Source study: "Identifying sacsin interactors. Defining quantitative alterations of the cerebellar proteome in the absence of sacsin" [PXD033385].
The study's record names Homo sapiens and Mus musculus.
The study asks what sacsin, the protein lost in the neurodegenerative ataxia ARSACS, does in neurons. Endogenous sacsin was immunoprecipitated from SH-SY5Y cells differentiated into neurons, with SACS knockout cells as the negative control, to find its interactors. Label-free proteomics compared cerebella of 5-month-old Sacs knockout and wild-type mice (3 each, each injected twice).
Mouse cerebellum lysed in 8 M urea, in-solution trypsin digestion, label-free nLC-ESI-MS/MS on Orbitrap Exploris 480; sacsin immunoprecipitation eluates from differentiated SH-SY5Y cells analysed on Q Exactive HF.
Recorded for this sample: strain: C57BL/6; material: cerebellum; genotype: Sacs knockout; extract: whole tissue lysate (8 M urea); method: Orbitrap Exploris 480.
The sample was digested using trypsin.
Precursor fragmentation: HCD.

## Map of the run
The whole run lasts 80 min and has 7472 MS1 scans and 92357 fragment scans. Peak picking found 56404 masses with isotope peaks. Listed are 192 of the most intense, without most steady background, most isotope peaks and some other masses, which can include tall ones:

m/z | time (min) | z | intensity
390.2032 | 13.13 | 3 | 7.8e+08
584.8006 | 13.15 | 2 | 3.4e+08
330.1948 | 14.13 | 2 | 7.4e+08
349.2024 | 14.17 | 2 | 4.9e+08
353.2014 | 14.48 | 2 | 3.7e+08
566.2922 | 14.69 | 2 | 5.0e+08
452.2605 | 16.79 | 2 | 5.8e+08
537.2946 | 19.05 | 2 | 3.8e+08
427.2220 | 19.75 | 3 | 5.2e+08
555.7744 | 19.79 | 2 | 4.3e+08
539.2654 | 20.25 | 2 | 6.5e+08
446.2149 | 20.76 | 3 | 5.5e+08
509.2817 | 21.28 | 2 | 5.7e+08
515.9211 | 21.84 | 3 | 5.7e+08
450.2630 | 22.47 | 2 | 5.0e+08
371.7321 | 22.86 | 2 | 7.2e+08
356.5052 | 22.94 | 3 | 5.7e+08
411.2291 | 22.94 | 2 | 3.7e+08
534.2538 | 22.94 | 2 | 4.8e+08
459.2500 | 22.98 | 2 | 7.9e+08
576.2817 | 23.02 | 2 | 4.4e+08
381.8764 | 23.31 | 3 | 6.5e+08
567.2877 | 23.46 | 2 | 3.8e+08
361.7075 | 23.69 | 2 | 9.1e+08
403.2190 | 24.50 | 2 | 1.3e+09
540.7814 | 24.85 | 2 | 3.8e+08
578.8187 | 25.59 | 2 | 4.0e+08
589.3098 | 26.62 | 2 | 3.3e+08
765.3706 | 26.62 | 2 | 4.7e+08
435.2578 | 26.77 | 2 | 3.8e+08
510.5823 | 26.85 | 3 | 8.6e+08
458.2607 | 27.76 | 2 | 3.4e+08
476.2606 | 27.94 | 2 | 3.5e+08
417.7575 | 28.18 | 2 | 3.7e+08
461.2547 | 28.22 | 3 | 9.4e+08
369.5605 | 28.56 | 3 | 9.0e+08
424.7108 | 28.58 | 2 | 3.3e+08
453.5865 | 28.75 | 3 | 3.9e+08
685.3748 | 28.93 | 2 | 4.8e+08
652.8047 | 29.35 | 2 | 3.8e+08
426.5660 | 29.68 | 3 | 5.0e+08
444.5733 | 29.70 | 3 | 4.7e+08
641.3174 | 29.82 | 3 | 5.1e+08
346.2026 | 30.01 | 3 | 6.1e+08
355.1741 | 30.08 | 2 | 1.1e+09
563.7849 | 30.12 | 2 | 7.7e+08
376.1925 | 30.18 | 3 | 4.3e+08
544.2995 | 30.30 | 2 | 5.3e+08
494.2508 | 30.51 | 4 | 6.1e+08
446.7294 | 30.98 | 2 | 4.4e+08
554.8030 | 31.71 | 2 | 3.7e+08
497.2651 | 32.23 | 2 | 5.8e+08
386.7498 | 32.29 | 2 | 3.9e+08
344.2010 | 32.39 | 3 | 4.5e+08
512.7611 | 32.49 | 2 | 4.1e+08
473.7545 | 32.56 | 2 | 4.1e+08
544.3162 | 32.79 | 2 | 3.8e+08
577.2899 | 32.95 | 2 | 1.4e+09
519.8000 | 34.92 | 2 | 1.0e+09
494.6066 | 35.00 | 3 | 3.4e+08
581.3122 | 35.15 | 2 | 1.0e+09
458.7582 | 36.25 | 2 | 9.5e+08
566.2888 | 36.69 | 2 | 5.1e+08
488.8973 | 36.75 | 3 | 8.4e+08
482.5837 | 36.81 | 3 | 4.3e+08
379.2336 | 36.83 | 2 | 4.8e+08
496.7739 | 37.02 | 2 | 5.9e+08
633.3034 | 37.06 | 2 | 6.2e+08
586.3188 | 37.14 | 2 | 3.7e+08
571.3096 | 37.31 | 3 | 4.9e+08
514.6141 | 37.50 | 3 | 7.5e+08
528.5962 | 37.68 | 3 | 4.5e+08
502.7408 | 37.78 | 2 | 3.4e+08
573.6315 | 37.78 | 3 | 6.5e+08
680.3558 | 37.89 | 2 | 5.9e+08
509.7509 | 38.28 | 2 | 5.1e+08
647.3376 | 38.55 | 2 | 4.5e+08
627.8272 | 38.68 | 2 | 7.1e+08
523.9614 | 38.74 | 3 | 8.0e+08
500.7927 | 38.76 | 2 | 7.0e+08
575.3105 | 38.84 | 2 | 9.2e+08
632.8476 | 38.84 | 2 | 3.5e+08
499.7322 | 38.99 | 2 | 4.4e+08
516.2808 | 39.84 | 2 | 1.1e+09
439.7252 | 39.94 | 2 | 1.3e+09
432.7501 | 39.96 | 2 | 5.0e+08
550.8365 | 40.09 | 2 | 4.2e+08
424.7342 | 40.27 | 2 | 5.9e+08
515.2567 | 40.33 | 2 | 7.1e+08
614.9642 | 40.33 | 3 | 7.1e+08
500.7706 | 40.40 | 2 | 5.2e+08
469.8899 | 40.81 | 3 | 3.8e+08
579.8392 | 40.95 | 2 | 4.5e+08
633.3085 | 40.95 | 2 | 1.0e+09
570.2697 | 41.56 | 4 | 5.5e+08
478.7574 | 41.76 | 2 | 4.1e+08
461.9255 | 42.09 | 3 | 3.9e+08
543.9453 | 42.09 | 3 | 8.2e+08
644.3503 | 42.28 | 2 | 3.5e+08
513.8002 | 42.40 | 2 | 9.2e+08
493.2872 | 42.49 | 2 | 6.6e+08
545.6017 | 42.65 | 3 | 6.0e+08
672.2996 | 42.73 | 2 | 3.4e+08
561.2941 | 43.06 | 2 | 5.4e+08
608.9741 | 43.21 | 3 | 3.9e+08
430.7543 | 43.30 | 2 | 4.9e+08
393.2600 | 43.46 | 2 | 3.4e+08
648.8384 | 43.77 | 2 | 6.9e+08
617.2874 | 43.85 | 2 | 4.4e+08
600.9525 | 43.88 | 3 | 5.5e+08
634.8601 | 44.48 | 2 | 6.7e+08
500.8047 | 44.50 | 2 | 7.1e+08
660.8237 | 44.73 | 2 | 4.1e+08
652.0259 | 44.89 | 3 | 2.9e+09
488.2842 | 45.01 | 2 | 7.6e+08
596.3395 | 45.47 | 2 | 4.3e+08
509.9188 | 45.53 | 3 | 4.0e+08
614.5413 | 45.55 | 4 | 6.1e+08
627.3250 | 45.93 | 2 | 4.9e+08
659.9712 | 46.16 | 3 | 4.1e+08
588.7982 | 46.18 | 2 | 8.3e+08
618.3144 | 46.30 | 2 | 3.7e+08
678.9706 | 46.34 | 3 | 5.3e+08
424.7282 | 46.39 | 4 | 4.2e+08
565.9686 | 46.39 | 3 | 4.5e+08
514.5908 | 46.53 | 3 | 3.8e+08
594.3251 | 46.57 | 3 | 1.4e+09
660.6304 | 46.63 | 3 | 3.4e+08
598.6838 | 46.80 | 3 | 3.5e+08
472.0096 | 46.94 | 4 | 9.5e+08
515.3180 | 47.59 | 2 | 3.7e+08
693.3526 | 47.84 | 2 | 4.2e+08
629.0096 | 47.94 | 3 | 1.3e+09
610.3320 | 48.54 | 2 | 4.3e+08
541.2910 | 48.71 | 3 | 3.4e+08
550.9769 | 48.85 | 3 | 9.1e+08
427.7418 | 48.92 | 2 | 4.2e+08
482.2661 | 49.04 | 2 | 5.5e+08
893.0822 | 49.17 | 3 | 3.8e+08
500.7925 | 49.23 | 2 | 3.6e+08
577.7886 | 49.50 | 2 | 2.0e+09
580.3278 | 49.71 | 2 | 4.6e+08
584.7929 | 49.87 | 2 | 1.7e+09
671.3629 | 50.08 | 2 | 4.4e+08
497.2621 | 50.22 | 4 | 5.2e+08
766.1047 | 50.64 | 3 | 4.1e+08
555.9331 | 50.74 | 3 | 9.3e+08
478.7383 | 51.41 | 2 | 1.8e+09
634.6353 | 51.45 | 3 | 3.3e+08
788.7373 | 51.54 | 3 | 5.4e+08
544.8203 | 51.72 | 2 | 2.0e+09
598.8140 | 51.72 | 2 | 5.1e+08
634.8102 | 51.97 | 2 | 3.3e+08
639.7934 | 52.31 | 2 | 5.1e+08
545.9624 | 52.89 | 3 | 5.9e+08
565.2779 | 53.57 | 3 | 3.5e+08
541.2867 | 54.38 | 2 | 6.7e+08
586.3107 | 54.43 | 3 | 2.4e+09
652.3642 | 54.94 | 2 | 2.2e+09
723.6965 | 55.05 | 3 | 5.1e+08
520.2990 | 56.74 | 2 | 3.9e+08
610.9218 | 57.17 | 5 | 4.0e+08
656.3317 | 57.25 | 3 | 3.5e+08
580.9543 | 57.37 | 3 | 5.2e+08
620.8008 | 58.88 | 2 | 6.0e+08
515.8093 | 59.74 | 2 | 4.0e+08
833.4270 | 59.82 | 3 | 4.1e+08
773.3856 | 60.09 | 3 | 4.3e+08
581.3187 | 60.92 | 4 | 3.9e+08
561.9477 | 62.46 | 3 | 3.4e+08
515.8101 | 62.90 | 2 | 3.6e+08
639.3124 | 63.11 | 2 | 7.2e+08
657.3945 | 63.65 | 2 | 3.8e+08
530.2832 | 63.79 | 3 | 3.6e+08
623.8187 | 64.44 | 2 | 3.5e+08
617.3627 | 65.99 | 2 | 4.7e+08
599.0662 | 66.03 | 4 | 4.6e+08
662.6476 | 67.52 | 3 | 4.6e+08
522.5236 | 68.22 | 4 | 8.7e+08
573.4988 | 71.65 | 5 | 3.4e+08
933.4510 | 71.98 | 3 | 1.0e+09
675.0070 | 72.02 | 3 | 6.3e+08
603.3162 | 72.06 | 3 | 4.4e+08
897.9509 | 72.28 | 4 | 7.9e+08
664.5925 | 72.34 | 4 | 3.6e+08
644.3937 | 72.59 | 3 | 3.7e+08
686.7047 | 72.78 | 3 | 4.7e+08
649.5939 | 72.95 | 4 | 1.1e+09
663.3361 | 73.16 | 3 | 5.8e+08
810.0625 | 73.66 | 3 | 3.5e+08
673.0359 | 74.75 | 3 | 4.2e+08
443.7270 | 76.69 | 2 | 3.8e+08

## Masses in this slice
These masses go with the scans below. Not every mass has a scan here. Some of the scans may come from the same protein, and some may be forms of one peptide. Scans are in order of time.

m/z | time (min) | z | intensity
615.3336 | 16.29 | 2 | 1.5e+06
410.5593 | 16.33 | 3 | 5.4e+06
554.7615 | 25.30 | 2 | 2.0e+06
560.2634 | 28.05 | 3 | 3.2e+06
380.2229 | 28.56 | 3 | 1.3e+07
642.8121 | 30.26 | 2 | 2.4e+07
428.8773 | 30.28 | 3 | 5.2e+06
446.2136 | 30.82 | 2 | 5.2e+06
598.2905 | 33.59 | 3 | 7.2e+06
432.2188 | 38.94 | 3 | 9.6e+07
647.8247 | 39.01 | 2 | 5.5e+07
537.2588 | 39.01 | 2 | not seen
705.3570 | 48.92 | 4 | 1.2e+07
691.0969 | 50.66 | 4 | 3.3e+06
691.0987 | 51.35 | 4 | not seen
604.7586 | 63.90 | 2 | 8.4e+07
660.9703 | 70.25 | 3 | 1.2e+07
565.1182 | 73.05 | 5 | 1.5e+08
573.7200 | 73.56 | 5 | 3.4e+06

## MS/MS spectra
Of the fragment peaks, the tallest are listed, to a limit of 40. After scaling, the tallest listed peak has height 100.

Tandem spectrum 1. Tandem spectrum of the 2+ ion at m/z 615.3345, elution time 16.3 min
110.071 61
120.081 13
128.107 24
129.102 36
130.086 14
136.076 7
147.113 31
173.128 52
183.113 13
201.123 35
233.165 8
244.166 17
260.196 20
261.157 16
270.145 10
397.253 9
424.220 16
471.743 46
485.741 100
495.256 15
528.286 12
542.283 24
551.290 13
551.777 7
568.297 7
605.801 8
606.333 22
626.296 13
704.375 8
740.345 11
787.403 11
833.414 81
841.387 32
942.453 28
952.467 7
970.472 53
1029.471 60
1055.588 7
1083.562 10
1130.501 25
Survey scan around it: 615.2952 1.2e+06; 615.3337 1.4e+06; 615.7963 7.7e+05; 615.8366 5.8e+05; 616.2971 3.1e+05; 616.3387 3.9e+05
Fragment ions: 147.113: y1, 260.196: y2, 397.253: y3, 261.157: b2, 704.375: b6, 833.414: b7, 970.472: b8, 485.741: b8²⁺, 1083.562: b9, 542.283: b9²⁺, 129.102: y1-H2O, 130.086: y1-NH3, 952.467: b8-H2O, 233.165: a2, 606.333: parent-H2O²⁺, 110.071: H immonium, 120.081: F immonium
Candidates:
- FLRASEEHLK [99%]
From: Nucleoside diphosphate kinase (Nme1nme2, E9PZF0)

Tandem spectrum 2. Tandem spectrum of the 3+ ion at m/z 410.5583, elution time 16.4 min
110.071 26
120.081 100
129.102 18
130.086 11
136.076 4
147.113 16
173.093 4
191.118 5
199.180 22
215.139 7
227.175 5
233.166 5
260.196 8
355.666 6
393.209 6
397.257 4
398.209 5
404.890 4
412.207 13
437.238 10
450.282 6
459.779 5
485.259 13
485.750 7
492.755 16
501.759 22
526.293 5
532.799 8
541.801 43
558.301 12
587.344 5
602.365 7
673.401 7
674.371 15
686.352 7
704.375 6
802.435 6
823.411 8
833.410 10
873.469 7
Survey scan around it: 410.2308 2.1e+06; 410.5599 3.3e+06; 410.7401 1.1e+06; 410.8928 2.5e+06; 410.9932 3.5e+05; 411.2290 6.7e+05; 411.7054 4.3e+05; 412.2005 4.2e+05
The same neutral mass as scan 1, in a different charge state and at about the same time. The peaks in common include scan 1's b6, b7, b8²⁺, y1, y2 and y3.
Fragment ions: 147.113: y1, 260.196: y2, 397.257: y3, 526.293: y4, 485.259: y8²⁺, 541.801: y9²⁺, 704.375: b6, 833.410: b7, 485.750: b8²⁺, 129.102: y1-H2O, 130.086: y1-NH3, 398.209: y7-H2O²⁺, 532.799: y9-H2O²⁺, 558.301: b5-NH3, 686.352: b6-H2O, 233.166: a2, 404.890: parent-NH3³⁺, 110.071: H immonium, 120.081: F immonium
Candidates:
- FLRASEEHLK [99%]
From: Nucleoside diphosphate kinase (Nme1nme2, E9PZF0)
Likely co-fragmented peptide: LLEAQSHFRK/3 at m/z 410.23, with 227.175: b2, 450.282: y3, 587.344: y4, 674.371: y5, 802.435: y6, 873.469: y7

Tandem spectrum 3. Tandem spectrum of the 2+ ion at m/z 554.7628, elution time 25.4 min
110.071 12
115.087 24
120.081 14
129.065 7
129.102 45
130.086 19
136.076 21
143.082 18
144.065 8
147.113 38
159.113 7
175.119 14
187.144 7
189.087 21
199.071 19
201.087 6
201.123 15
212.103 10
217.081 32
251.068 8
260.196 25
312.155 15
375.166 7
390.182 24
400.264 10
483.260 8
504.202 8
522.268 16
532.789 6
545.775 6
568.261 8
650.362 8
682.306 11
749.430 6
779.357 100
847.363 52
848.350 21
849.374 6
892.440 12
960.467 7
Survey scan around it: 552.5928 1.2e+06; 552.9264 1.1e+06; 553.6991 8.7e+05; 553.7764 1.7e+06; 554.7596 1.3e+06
Fragment ions: 147.113: y1, 568.261: y4, 682.306: y5, 779.357: y6, 390.182: y6²⁺, 892.440: y7, 217.081: b2, 129.102: y1-H2O, 130.086: y1-NH3, 199.071: b2-H2O, 312.155: b3-H2O, 189.087: a2, 212.103: int. PN, 375.166: int. PNY, 136.076: Y immonium
Candidates:
- DTLPNYEEK [90%]
From: Acireductone dioxygenase (Adi1, Q99JT9)

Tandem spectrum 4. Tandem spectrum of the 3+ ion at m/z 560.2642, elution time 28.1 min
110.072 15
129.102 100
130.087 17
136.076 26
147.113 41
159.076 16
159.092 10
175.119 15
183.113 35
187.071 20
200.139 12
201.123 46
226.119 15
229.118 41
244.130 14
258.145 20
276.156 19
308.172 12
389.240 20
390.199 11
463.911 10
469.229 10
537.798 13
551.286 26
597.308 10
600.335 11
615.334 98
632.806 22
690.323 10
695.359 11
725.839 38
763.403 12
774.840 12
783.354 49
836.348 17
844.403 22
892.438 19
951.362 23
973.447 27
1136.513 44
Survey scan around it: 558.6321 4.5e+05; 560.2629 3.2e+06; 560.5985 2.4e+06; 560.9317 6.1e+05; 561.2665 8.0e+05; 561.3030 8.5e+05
Fragment ions: 147.113: y1, 276.156: y2, 389.240: y3, 615.334: y5, 308.172: y5²⁺, 844.403: y7, 973.447: y8, 1136.513: y9, 632.806: y10²⁺, 690.323: y11²⁺, 725.839: y12²⁺, 783.354: y13²⁺, 229.118: b2, 129.102: y1-H2O, 130.087: y1-NH3, 258.145: y2-H2O, 774.840: y13-NH3²⁺, 201.123: a2, 159.076: int. DA-CO, 187.071: int. DA, 244.130: int. DK, 469.229: int. PELE, 136.076: Y immonium
Candidates:
- LDADKYENDPELEK [99%]
From: Acireductone dioxygenase (Adi1, Q99JT9)

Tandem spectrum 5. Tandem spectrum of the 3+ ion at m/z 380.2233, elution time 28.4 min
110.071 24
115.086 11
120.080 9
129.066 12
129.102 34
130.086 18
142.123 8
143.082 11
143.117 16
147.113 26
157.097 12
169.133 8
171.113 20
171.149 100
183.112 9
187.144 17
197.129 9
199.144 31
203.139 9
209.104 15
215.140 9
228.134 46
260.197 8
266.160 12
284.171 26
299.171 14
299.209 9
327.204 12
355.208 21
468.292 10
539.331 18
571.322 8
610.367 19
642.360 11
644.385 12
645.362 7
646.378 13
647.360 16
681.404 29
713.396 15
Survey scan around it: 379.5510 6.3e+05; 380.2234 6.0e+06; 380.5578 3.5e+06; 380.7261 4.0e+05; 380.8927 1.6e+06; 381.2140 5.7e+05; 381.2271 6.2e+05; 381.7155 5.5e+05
Fragment ions: -
Candidates: unknown

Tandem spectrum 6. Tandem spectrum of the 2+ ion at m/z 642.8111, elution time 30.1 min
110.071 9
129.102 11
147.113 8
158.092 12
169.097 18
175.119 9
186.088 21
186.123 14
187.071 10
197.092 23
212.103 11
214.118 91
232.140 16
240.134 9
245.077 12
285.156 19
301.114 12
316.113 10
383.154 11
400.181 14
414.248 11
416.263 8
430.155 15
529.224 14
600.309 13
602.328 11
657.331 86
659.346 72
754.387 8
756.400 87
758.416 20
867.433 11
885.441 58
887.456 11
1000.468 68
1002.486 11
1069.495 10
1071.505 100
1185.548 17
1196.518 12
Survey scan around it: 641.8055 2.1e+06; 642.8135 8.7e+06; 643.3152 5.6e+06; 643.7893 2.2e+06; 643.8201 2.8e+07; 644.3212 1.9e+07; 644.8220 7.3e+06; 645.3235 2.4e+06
Fragment ions: 175.119: y1, 232.140: y2, 416.263: y4, 602.328: y6, 659.346: y7, 758.416: y8, 887.456: y9, 1002.486: y10, 1071.505: y11, 1185.548: y12, 214.118: b2, 158.092: y1-NH3, 197.092: b2-NH3, 186.123: a2, 187.071: int. GE, 245.077: int. DE
Candidates:
- VNS(-18.01)DEVGGEALGR [85%]
From: Hemoglobin subunit beta-1 (Hbb-b1, P02088) (or a close relative)

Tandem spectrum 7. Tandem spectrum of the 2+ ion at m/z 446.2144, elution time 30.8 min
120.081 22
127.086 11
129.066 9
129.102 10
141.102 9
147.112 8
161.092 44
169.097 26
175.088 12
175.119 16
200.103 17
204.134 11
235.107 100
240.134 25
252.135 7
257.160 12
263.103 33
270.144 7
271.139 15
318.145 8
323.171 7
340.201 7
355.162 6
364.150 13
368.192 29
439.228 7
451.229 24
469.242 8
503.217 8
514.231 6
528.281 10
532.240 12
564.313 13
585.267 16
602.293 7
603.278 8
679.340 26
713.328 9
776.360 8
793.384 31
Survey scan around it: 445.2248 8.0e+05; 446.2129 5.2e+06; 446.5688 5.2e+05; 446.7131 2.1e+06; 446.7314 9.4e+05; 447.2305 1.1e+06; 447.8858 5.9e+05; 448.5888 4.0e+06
Fragment ions: 161.092: y2, 528.281: y6, 263.103: b2, 364.150: b3, 532.240: b5, 603.278: b6, 271.139: y3-H2O, 514.231: b5-H2O, 585.267: b6-H2O, 713.328: b7-H2O, 235.107: a2, 141.102: int. PA-CO, 169.097: int. PA, 200.103: int. AQ, 240.134: int. PAA, 252.135: int. TPA-H2O, 270.144: int. TPA, 368.192: int. PAAQ, 439.228: int. PAAQA, 120.081: F immonium
Candidates:
- DFTPAAQAA [99%]
From: Hemoglobin subunit beta-1 (Hbb-b1, P02088) (or a close relative)

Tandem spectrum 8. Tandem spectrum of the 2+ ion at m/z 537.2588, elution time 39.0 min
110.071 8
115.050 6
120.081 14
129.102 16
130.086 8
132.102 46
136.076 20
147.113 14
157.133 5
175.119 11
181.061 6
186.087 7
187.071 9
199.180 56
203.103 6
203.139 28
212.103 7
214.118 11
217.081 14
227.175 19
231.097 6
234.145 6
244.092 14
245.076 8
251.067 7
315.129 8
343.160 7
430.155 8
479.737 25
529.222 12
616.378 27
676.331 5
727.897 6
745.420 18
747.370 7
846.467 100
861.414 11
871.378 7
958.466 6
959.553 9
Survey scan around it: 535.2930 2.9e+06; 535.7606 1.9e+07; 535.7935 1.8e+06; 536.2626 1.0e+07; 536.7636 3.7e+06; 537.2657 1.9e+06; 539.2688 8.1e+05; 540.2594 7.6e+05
Fragment ions: 132.102: y1, 203.139: y2, 214.118: b2, 529.222: b5, 871.378: b9
Candidates:
- VNADEVGGEAL [80%]
From: a variant or close relative of Hemoglobin subunit beta-1 (Hbb-b1, P02088), if the peptide is right

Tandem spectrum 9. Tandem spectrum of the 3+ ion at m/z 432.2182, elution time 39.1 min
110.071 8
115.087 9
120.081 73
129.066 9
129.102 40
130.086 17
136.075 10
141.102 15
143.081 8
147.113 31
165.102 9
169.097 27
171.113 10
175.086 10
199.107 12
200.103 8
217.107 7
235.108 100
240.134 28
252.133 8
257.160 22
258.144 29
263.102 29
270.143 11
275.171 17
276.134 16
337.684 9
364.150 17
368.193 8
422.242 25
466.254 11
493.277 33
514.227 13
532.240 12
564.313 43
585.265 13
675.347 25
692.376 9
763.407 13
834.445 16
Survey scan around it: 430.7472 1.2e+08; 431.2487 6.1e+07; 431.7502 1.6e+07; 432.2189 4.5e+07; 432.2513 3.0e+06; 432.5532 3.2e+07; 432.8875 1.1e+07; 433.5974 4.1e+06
Relative to scan 7, the neutral mass is about 403.22 Da heavier. Shared peaks include that scan's b2, b3 and b5. Moved by the same mass: that scan's y2 to 564.313 (y5 here).
Fragment ions: 147.113: y1, 275.171: y2, 422.242: y3, 493.277: y4, 564.313: y5, 692.376: y6, 763.407: y7, 834.445: y8, 466.254: y9²⁺, 263.102: b2, 364.150: b3, 532.240: b5, 129.102: y1-H2O, 130.086: y1-NH3, 257.160: y2-H2O, 258.144: y2-NH3, 675.347: y6-NH3, 514.227: b5-H2O, 585.265: b6-H2O, 235.108: a2, 115.087: int. AA-CO, 141.102: int. PA-CO, 143.081: int. AA, 169.097: int. PA, 171.113: int. TP-CO, 199.107: int. TP, 200.103: int. AQ, 240.134: int. PAA, 252.133: int. TPA-H2O, 270.143: int. TPA, 276.134: int. FQ, 368.193: int. PAAQ, 120.081: F immonium
Candidates:
- DFTPAAQAAFQK [99%]
From: Hemoglobin subunit beta-1 (Hbb-b1, P02088) (or a close relative)

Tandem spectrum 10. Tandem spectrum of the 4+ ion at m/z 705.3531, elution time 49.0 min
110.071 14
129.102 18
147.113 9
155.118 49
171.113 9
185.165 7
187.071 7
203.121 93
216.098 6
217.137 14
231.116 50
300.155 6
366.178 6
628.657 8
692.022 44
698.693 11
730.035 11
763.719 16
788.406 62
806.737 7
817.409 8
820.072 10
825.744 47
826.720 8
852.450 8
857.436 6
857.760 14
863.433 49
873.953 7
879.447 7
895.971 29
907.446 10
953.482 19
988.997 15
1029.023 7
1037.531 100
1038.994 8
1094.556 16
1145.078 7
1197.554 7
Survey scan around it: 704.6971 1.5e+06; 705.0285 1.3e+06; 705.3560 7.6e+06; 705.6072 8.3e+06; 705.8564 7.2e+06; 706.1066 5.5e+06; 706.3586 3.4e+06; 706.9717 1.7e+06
Fragment ions: 879.447: y7, 788.406: y14²⁺, 852.450: y15²⁺, 895.971: y16²⁺, 953.482: y17²⁺, 988.997: y18²⁺, 1037.531: y19²⁺, 692.022: y19³⁺, 1094.556: y20²⁺, 730.035: y20³⁺, 1145.078: y21²⁺, 763.719: y21³⁺, 806.737: y22³⁺, 825.744: y23³⁺, 863.433: y24³⁺, 231.116: b2, 1029.023: y19-NH3²⁺, 203.121: a2, 171.113: int. LG, 187.071: int. GE, 216.098: int. TN, 300.155: int. LGE
Candidates:
- VMLGETNPADSKPGTIRGDFC(+57.02)IQVGR [90%]
From: Nucleoside diphosphate kinase (Nme1nme2, E9PZF0) (or a close relative)

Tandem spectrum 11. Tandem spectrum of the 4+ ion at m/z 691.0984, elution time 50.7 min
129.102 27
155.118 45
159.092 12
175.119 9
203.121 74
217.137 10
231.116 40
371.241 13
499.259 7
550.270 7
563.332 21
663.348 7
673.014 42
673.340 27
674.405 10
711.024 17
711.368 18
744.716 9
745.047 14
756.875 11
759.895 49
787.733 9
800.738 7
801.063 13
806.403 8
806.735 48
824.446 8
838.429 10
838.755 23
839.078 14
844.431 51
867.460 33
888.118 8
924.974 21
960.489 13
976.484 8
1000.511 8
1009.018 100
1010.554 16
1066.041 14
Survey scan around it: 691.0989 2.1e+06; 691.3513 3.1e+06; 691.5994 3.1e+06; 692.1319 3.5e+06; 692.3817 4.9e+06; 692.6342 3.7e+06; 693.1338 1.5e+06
Relative to scan 10, the neutral mass is about 57.02 Da lighter. Shared peaks include that scan's b2. Shifted by that mass, divided by the ion's charge: scan 10's y14²⁺ to 759.895, y16²⁺ to 867.460, y17²⁺ to 924.974, y18²⁺ to 960.489, y19²⁺ to 1009.018.
Fragment ions: 175.119: y1, 711.368: y13²⁺, 759.895: y14²⁺, 867.460: y16²⁺, 924.974: y17²⁺, 960.489: y18²⁺, 1009.018: y19²⁺, 673.014: y19³⁺, 1066.041: y20²⁺, 711.024: y20³⁺, 744.716: y21³⁺, 787.733: y22³⁺, 806.735: y23³⁺, 844.431: y24³⁺, 888.118: y25³⁺, 231.116: b2, 806.403: b16²⁺, 976.484: y9-H2O, 1000.511: y19-NH3²⁺, 203.121: a2, 371.241: int. TIR, 745.047: y21³⁺ M+1
Candidates:
- VMLGETNPADSKPGTIRGDFCIQVGR [99%]
From: Nucleoside diphosphate kinase (Nme1nme2, E9PZF0) (or a close relative)

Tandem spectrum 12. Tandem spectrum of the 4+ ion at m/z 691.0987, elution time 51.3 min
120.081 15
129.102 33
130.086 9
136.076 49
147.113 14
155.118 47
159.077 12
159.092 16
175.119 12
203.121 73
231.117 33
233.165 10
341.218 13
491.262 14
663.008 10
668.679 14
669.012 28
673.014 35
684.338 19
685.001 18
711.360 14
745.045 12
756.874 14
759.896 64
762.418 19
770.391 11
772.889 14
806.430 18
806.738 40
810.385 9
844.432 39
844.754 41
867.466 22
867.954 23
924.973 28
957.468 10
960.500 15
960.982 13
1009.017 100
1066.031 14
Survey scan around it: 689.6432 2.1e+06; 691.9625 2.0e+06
Same precursor as scan 11. Shared peaks include scan 11's y16²⁺, y17²⁺, y18²⁺, y19²⁺, y19³⁺, y20²⁺, y23³⁺ and y24³⁺.
Fragment ions: 175.119: y1, 711.360: y13²⁺, 759.896: y14²⁺, 867.466: y16²⁺, 924.973: y17²⁺, 960.500: y18²⁺, 1009.017: y19²⁺, 673.014: y19³⁺, 1066.031: y20²⁺, 806.738: y23³⁺, 844.432: y24³⁺, 231.117: b2, 203.121: a2, 159.077: int. GT, 341.218: int. IQV, 120.081: F immonium
Candidates:
- VMLGETNPADSKPGTIRGDFCIQVGR [90%]
From: Nucleoside diphosphate kinase (Nme1nme2, E9PZF0) (or a close relative)

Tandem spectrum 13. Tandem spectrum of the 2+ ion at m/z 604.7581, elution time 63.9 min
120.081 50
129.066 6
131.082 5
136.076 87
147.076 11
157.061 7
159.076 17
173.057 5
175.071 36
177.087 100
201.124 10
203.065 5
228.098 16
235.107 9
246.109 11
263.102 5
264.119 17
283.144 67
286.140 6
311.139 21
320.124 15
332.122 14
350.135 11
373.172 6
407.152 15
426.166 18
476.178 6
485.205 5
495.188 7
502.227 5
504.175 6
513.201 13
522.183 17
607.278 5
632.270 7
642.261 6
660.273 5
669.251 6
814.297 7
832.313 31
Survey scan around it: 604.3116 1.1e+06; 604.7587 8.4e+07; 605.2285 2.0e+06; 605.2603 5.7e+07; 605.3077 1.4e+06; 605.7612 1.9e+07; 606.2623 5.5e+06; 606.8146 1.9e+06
Fragment ions: 177.087: y2, 264.119: y3, 311.139: b2, 426.166: b3, 513.201: b4, 660.273: b5, 832.313: b7, 159.076: y2-H2O, 246.109: y3-H2O, 495.188: b4-H2O, 642.261: b5-H2O, 814.297: b7-H2O, 283.144: a2, 485.205: a4, 632.270: a5, 147.076: int. SS-CO, 157.061: int. SS-H2O, 173.057: int. GD, 175.071: int. SS, 201.124: int. LS, 203.065: int. DS, 235.107: int. SF, 263.102: int. FD, 286.140: int. GDL, 320.124: int. FGD, 332.122: int. FDS-H2O, 350.135: int. FDS, 373.172: int. GDLS, 120.081: F immonium, 136.076: Y immonium
Candidates:
- YFDSFGDLSSA [99%]
From: Hemoglobin subunit beta-1 (Hbb-b1, P02088) (or a close relative)

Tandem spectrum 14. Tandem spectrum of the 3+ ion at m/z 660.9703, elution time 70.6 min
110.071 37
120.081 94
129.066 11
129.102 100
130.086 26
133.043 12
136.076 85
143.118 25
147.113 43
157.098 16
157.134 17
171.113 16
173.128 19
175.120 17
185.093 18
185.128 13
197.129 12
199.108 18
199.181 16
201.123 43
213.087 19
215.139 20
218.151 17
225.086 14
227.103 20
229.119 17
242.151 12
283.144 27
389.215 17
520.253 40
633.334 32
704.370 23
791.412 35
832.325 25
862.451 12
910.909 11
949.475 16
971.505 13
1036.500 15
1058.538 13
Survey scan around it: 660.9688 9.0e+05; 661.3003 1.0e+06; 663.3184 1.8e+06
Relative to scan 13, this peptide measures about 772.39 Da heavier. The peaks in common include scan 13's b7. Shifted by that mass: that scan's y2 to 949.475 (y10 here), y3 to 1036.500 (y11 here).
Fragment ions: 147.113: y1, 218.151: y2, 389.215: y4, 520.253: y5, 633.334: y6, 704.370: y7, 791.412: y8, 862.451: y9, 949.475: y10, 1036.500: y11, 832.325: b7, 129.102: y1-H2O, 130.086: y1-NH3, 201.123: y2-NH3, 283.144: a2, 157.134: int. AI-CO, 185.128: int. AI, 229.119: int. DL, 120.081: F immonium, 136.076: Y immonium
Candidates:
- YFDSFGDLSSASAIMGNAK [99%]
From: Hemoglobin subunit beta-1 (Hbb-b1, P02088) (or a close relative)

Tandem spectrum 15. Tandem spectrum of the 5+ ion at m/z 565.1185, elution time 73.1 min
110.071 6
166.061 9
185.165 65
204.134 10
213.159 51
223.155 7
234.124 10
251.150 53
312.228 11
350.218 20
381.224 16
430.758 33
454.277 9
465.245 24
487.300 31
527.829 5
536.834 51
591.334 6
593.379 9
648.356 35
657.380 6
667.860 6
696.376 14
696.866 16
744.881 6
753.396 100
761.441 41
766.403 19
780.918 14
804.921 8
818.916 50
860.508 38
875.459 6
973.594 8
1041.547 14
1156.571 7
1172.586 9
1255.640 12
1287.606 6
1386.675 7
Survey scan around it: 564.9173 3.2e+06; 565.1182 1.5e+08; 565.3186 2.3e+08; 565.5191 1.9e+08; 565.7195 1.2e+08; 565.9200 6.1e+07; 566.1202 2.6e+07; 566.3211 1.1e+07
Fragment ions: 204.134: y2, 454.277: y4, 591.334: y5, 648.356: y6, 761.441: y7, 381.224: y7²⁺, 860.508: y8, 430.758: y8²⁺, 973.594: y9, 487.300: y9²⁺, 536.834: y10²⁺, 593.379: y11²⁺, 251.150: b2, 350.218: b3, 465.245: b4, 667.860: b11²⁺, 696.376: b12²⁺, 753.396: b13²⁺, 818.916: b14²⁺, 875.459: b15²⁺, 744.881: b13-NH3²⁺, 223.155: a2, 185.165: int. IV-CO, 213.159: int. IV, 312.228: int. VIV, 110.071: H immonium
Candidates:
- LHVDPENFRLLGNMIVIVLGHHLGK [99%]
From: Hemoglobin subunit beta-1 (Hbb-b1, P02088) (or a close relative)

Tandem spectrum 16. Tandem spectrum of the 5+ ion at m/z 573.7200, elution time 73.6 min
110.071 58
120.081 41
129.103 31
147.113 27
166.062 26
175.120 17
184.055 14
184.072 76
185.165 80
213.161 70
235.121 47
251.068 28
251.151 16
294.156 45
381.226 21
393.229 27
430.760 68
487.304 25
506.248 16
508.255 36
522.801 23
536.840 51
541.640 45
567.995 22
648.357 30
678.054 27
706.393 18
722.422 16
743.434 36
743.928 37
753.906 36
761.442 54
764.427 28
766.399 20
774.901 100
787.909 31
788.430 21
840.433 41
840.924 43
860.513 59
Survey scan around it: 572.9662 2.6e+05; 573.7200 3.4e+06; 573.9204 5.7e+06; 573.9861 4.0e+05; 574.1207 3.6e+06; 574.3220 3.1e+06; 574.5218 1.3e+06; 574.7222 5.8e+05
Fragment ions: 147.113: y1, 648.357: y6, 761.442: y7, 381.226: y7²⁺, 860.513: y8, 430.760: y8²⁺, 487.304: y9²⁺, 536.840: y10²⁺, 294.156: b2, 393.229: b3, 508.255: b4, 774.901: b13²⁺, 840.433: b14²⁺, 766.399: b13-NH3²⁺, 129.103: a1, 185.165: int. IV-CO, 213.161: int. IV, 251.151: int. HL, 110.071: H immonium, 120.081: F immonium
Candidates:
- (+43.01)-LHVDPENFRLLGNMIVIVLGHHLGK [40%]
From: Hemoglobin subunit beta-1 (Hbb-b1, P02088) (or a close relative), if the peptide is right

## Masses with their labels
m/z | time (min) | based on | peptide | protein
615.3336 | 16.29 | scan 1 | FLRASEEHLK | Nme1nme2
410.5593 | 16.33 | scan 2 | FLRASEEHLK | Nme1nme2
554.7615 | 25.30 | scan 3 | DTLPNYEEK | Adi1
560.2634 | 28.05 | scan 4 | LDADKYENDPELEK | Adi1
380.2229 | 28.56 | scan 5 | no label | -
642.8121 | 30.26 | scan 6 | VNS(-18.01)DEVGGEALGR | Hbb-b1 (or a close relative)
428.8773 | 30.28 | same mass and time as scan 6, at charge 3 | VNS(-18.01)DEVGGEALGR | Hbb-b1 (or a close relative)
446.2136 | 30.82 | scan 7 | DFTPAAQAA | Hbb-b1 (or a close relative)
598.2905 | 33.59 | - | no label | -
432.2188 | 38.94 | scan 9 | DFTPAAQAAFQK | Hbb-b1 (or a close relative)
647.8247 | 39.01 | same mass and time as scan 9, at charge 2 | DFTPAAQAAFQK | Hbb-b1 (or a close relative)
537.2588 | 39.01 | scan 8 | VNADEVGGEAL (uncertain) | a variant or close relative of Hbb-b1, if the peptide is right
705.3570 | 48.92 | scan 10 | VMLGETNPADSKPGTIRGDFC(+57.02)IQVGR | Nme1nme2 (or a close relative)
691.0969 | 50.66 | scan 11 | VMLGETNPADSKPGTIRGDFCIQVGR | Nme1nme2 (or a close relative)
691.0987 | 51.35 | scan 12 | VMLGETNPADSKPGTIRGDFCIQVGR | Nme1nme2 (or a close relative)
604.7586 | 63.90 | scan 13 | YFDSFGDLSSA | Hbb-b1 (or a close relative)
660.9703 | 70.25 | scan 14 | YFDSFGDLSSASAIMGNAK | Hbb-b1 (or a close relative)
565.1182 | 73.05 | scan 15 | LHVDPENFRLLGNMIVIVLGHHLGK | Hbb-b1 (or a close relative)
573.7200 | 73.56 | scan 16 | (+43.01)-LHVDPENFRLLGNMIVIVLGHHLGK (only a guess) | Hbb-b1 (or a close relative), if the peptide is right

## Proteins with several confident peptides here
- Scans 1, 2, 10, 11 and 12: 2 peptides of Nucleoside diphosphate kinase (Nme1nme2, E9PZF0). These scans cover residues 89-114 and 155-164 of its 267 residues. 1 of the peptides could also come from a close relative.
- Scans 3 and 4: 2 peptides of Acireductone dioxygenase (Adi1, Q99JT9). These scans cover residues 41-54 and 72-80 of its 179 residues.
- Scans 6, 7, 9, 13, 14 and 15: 6 peptides of Hemoglobin subunit beta-1 (Hbb-b1, P02088). These scans cover residues 19-31, 42-60 and 97-133 of its 147 residues. 3 of the peptides could also come from a close relative. Scans 8 and 16 may belong here too.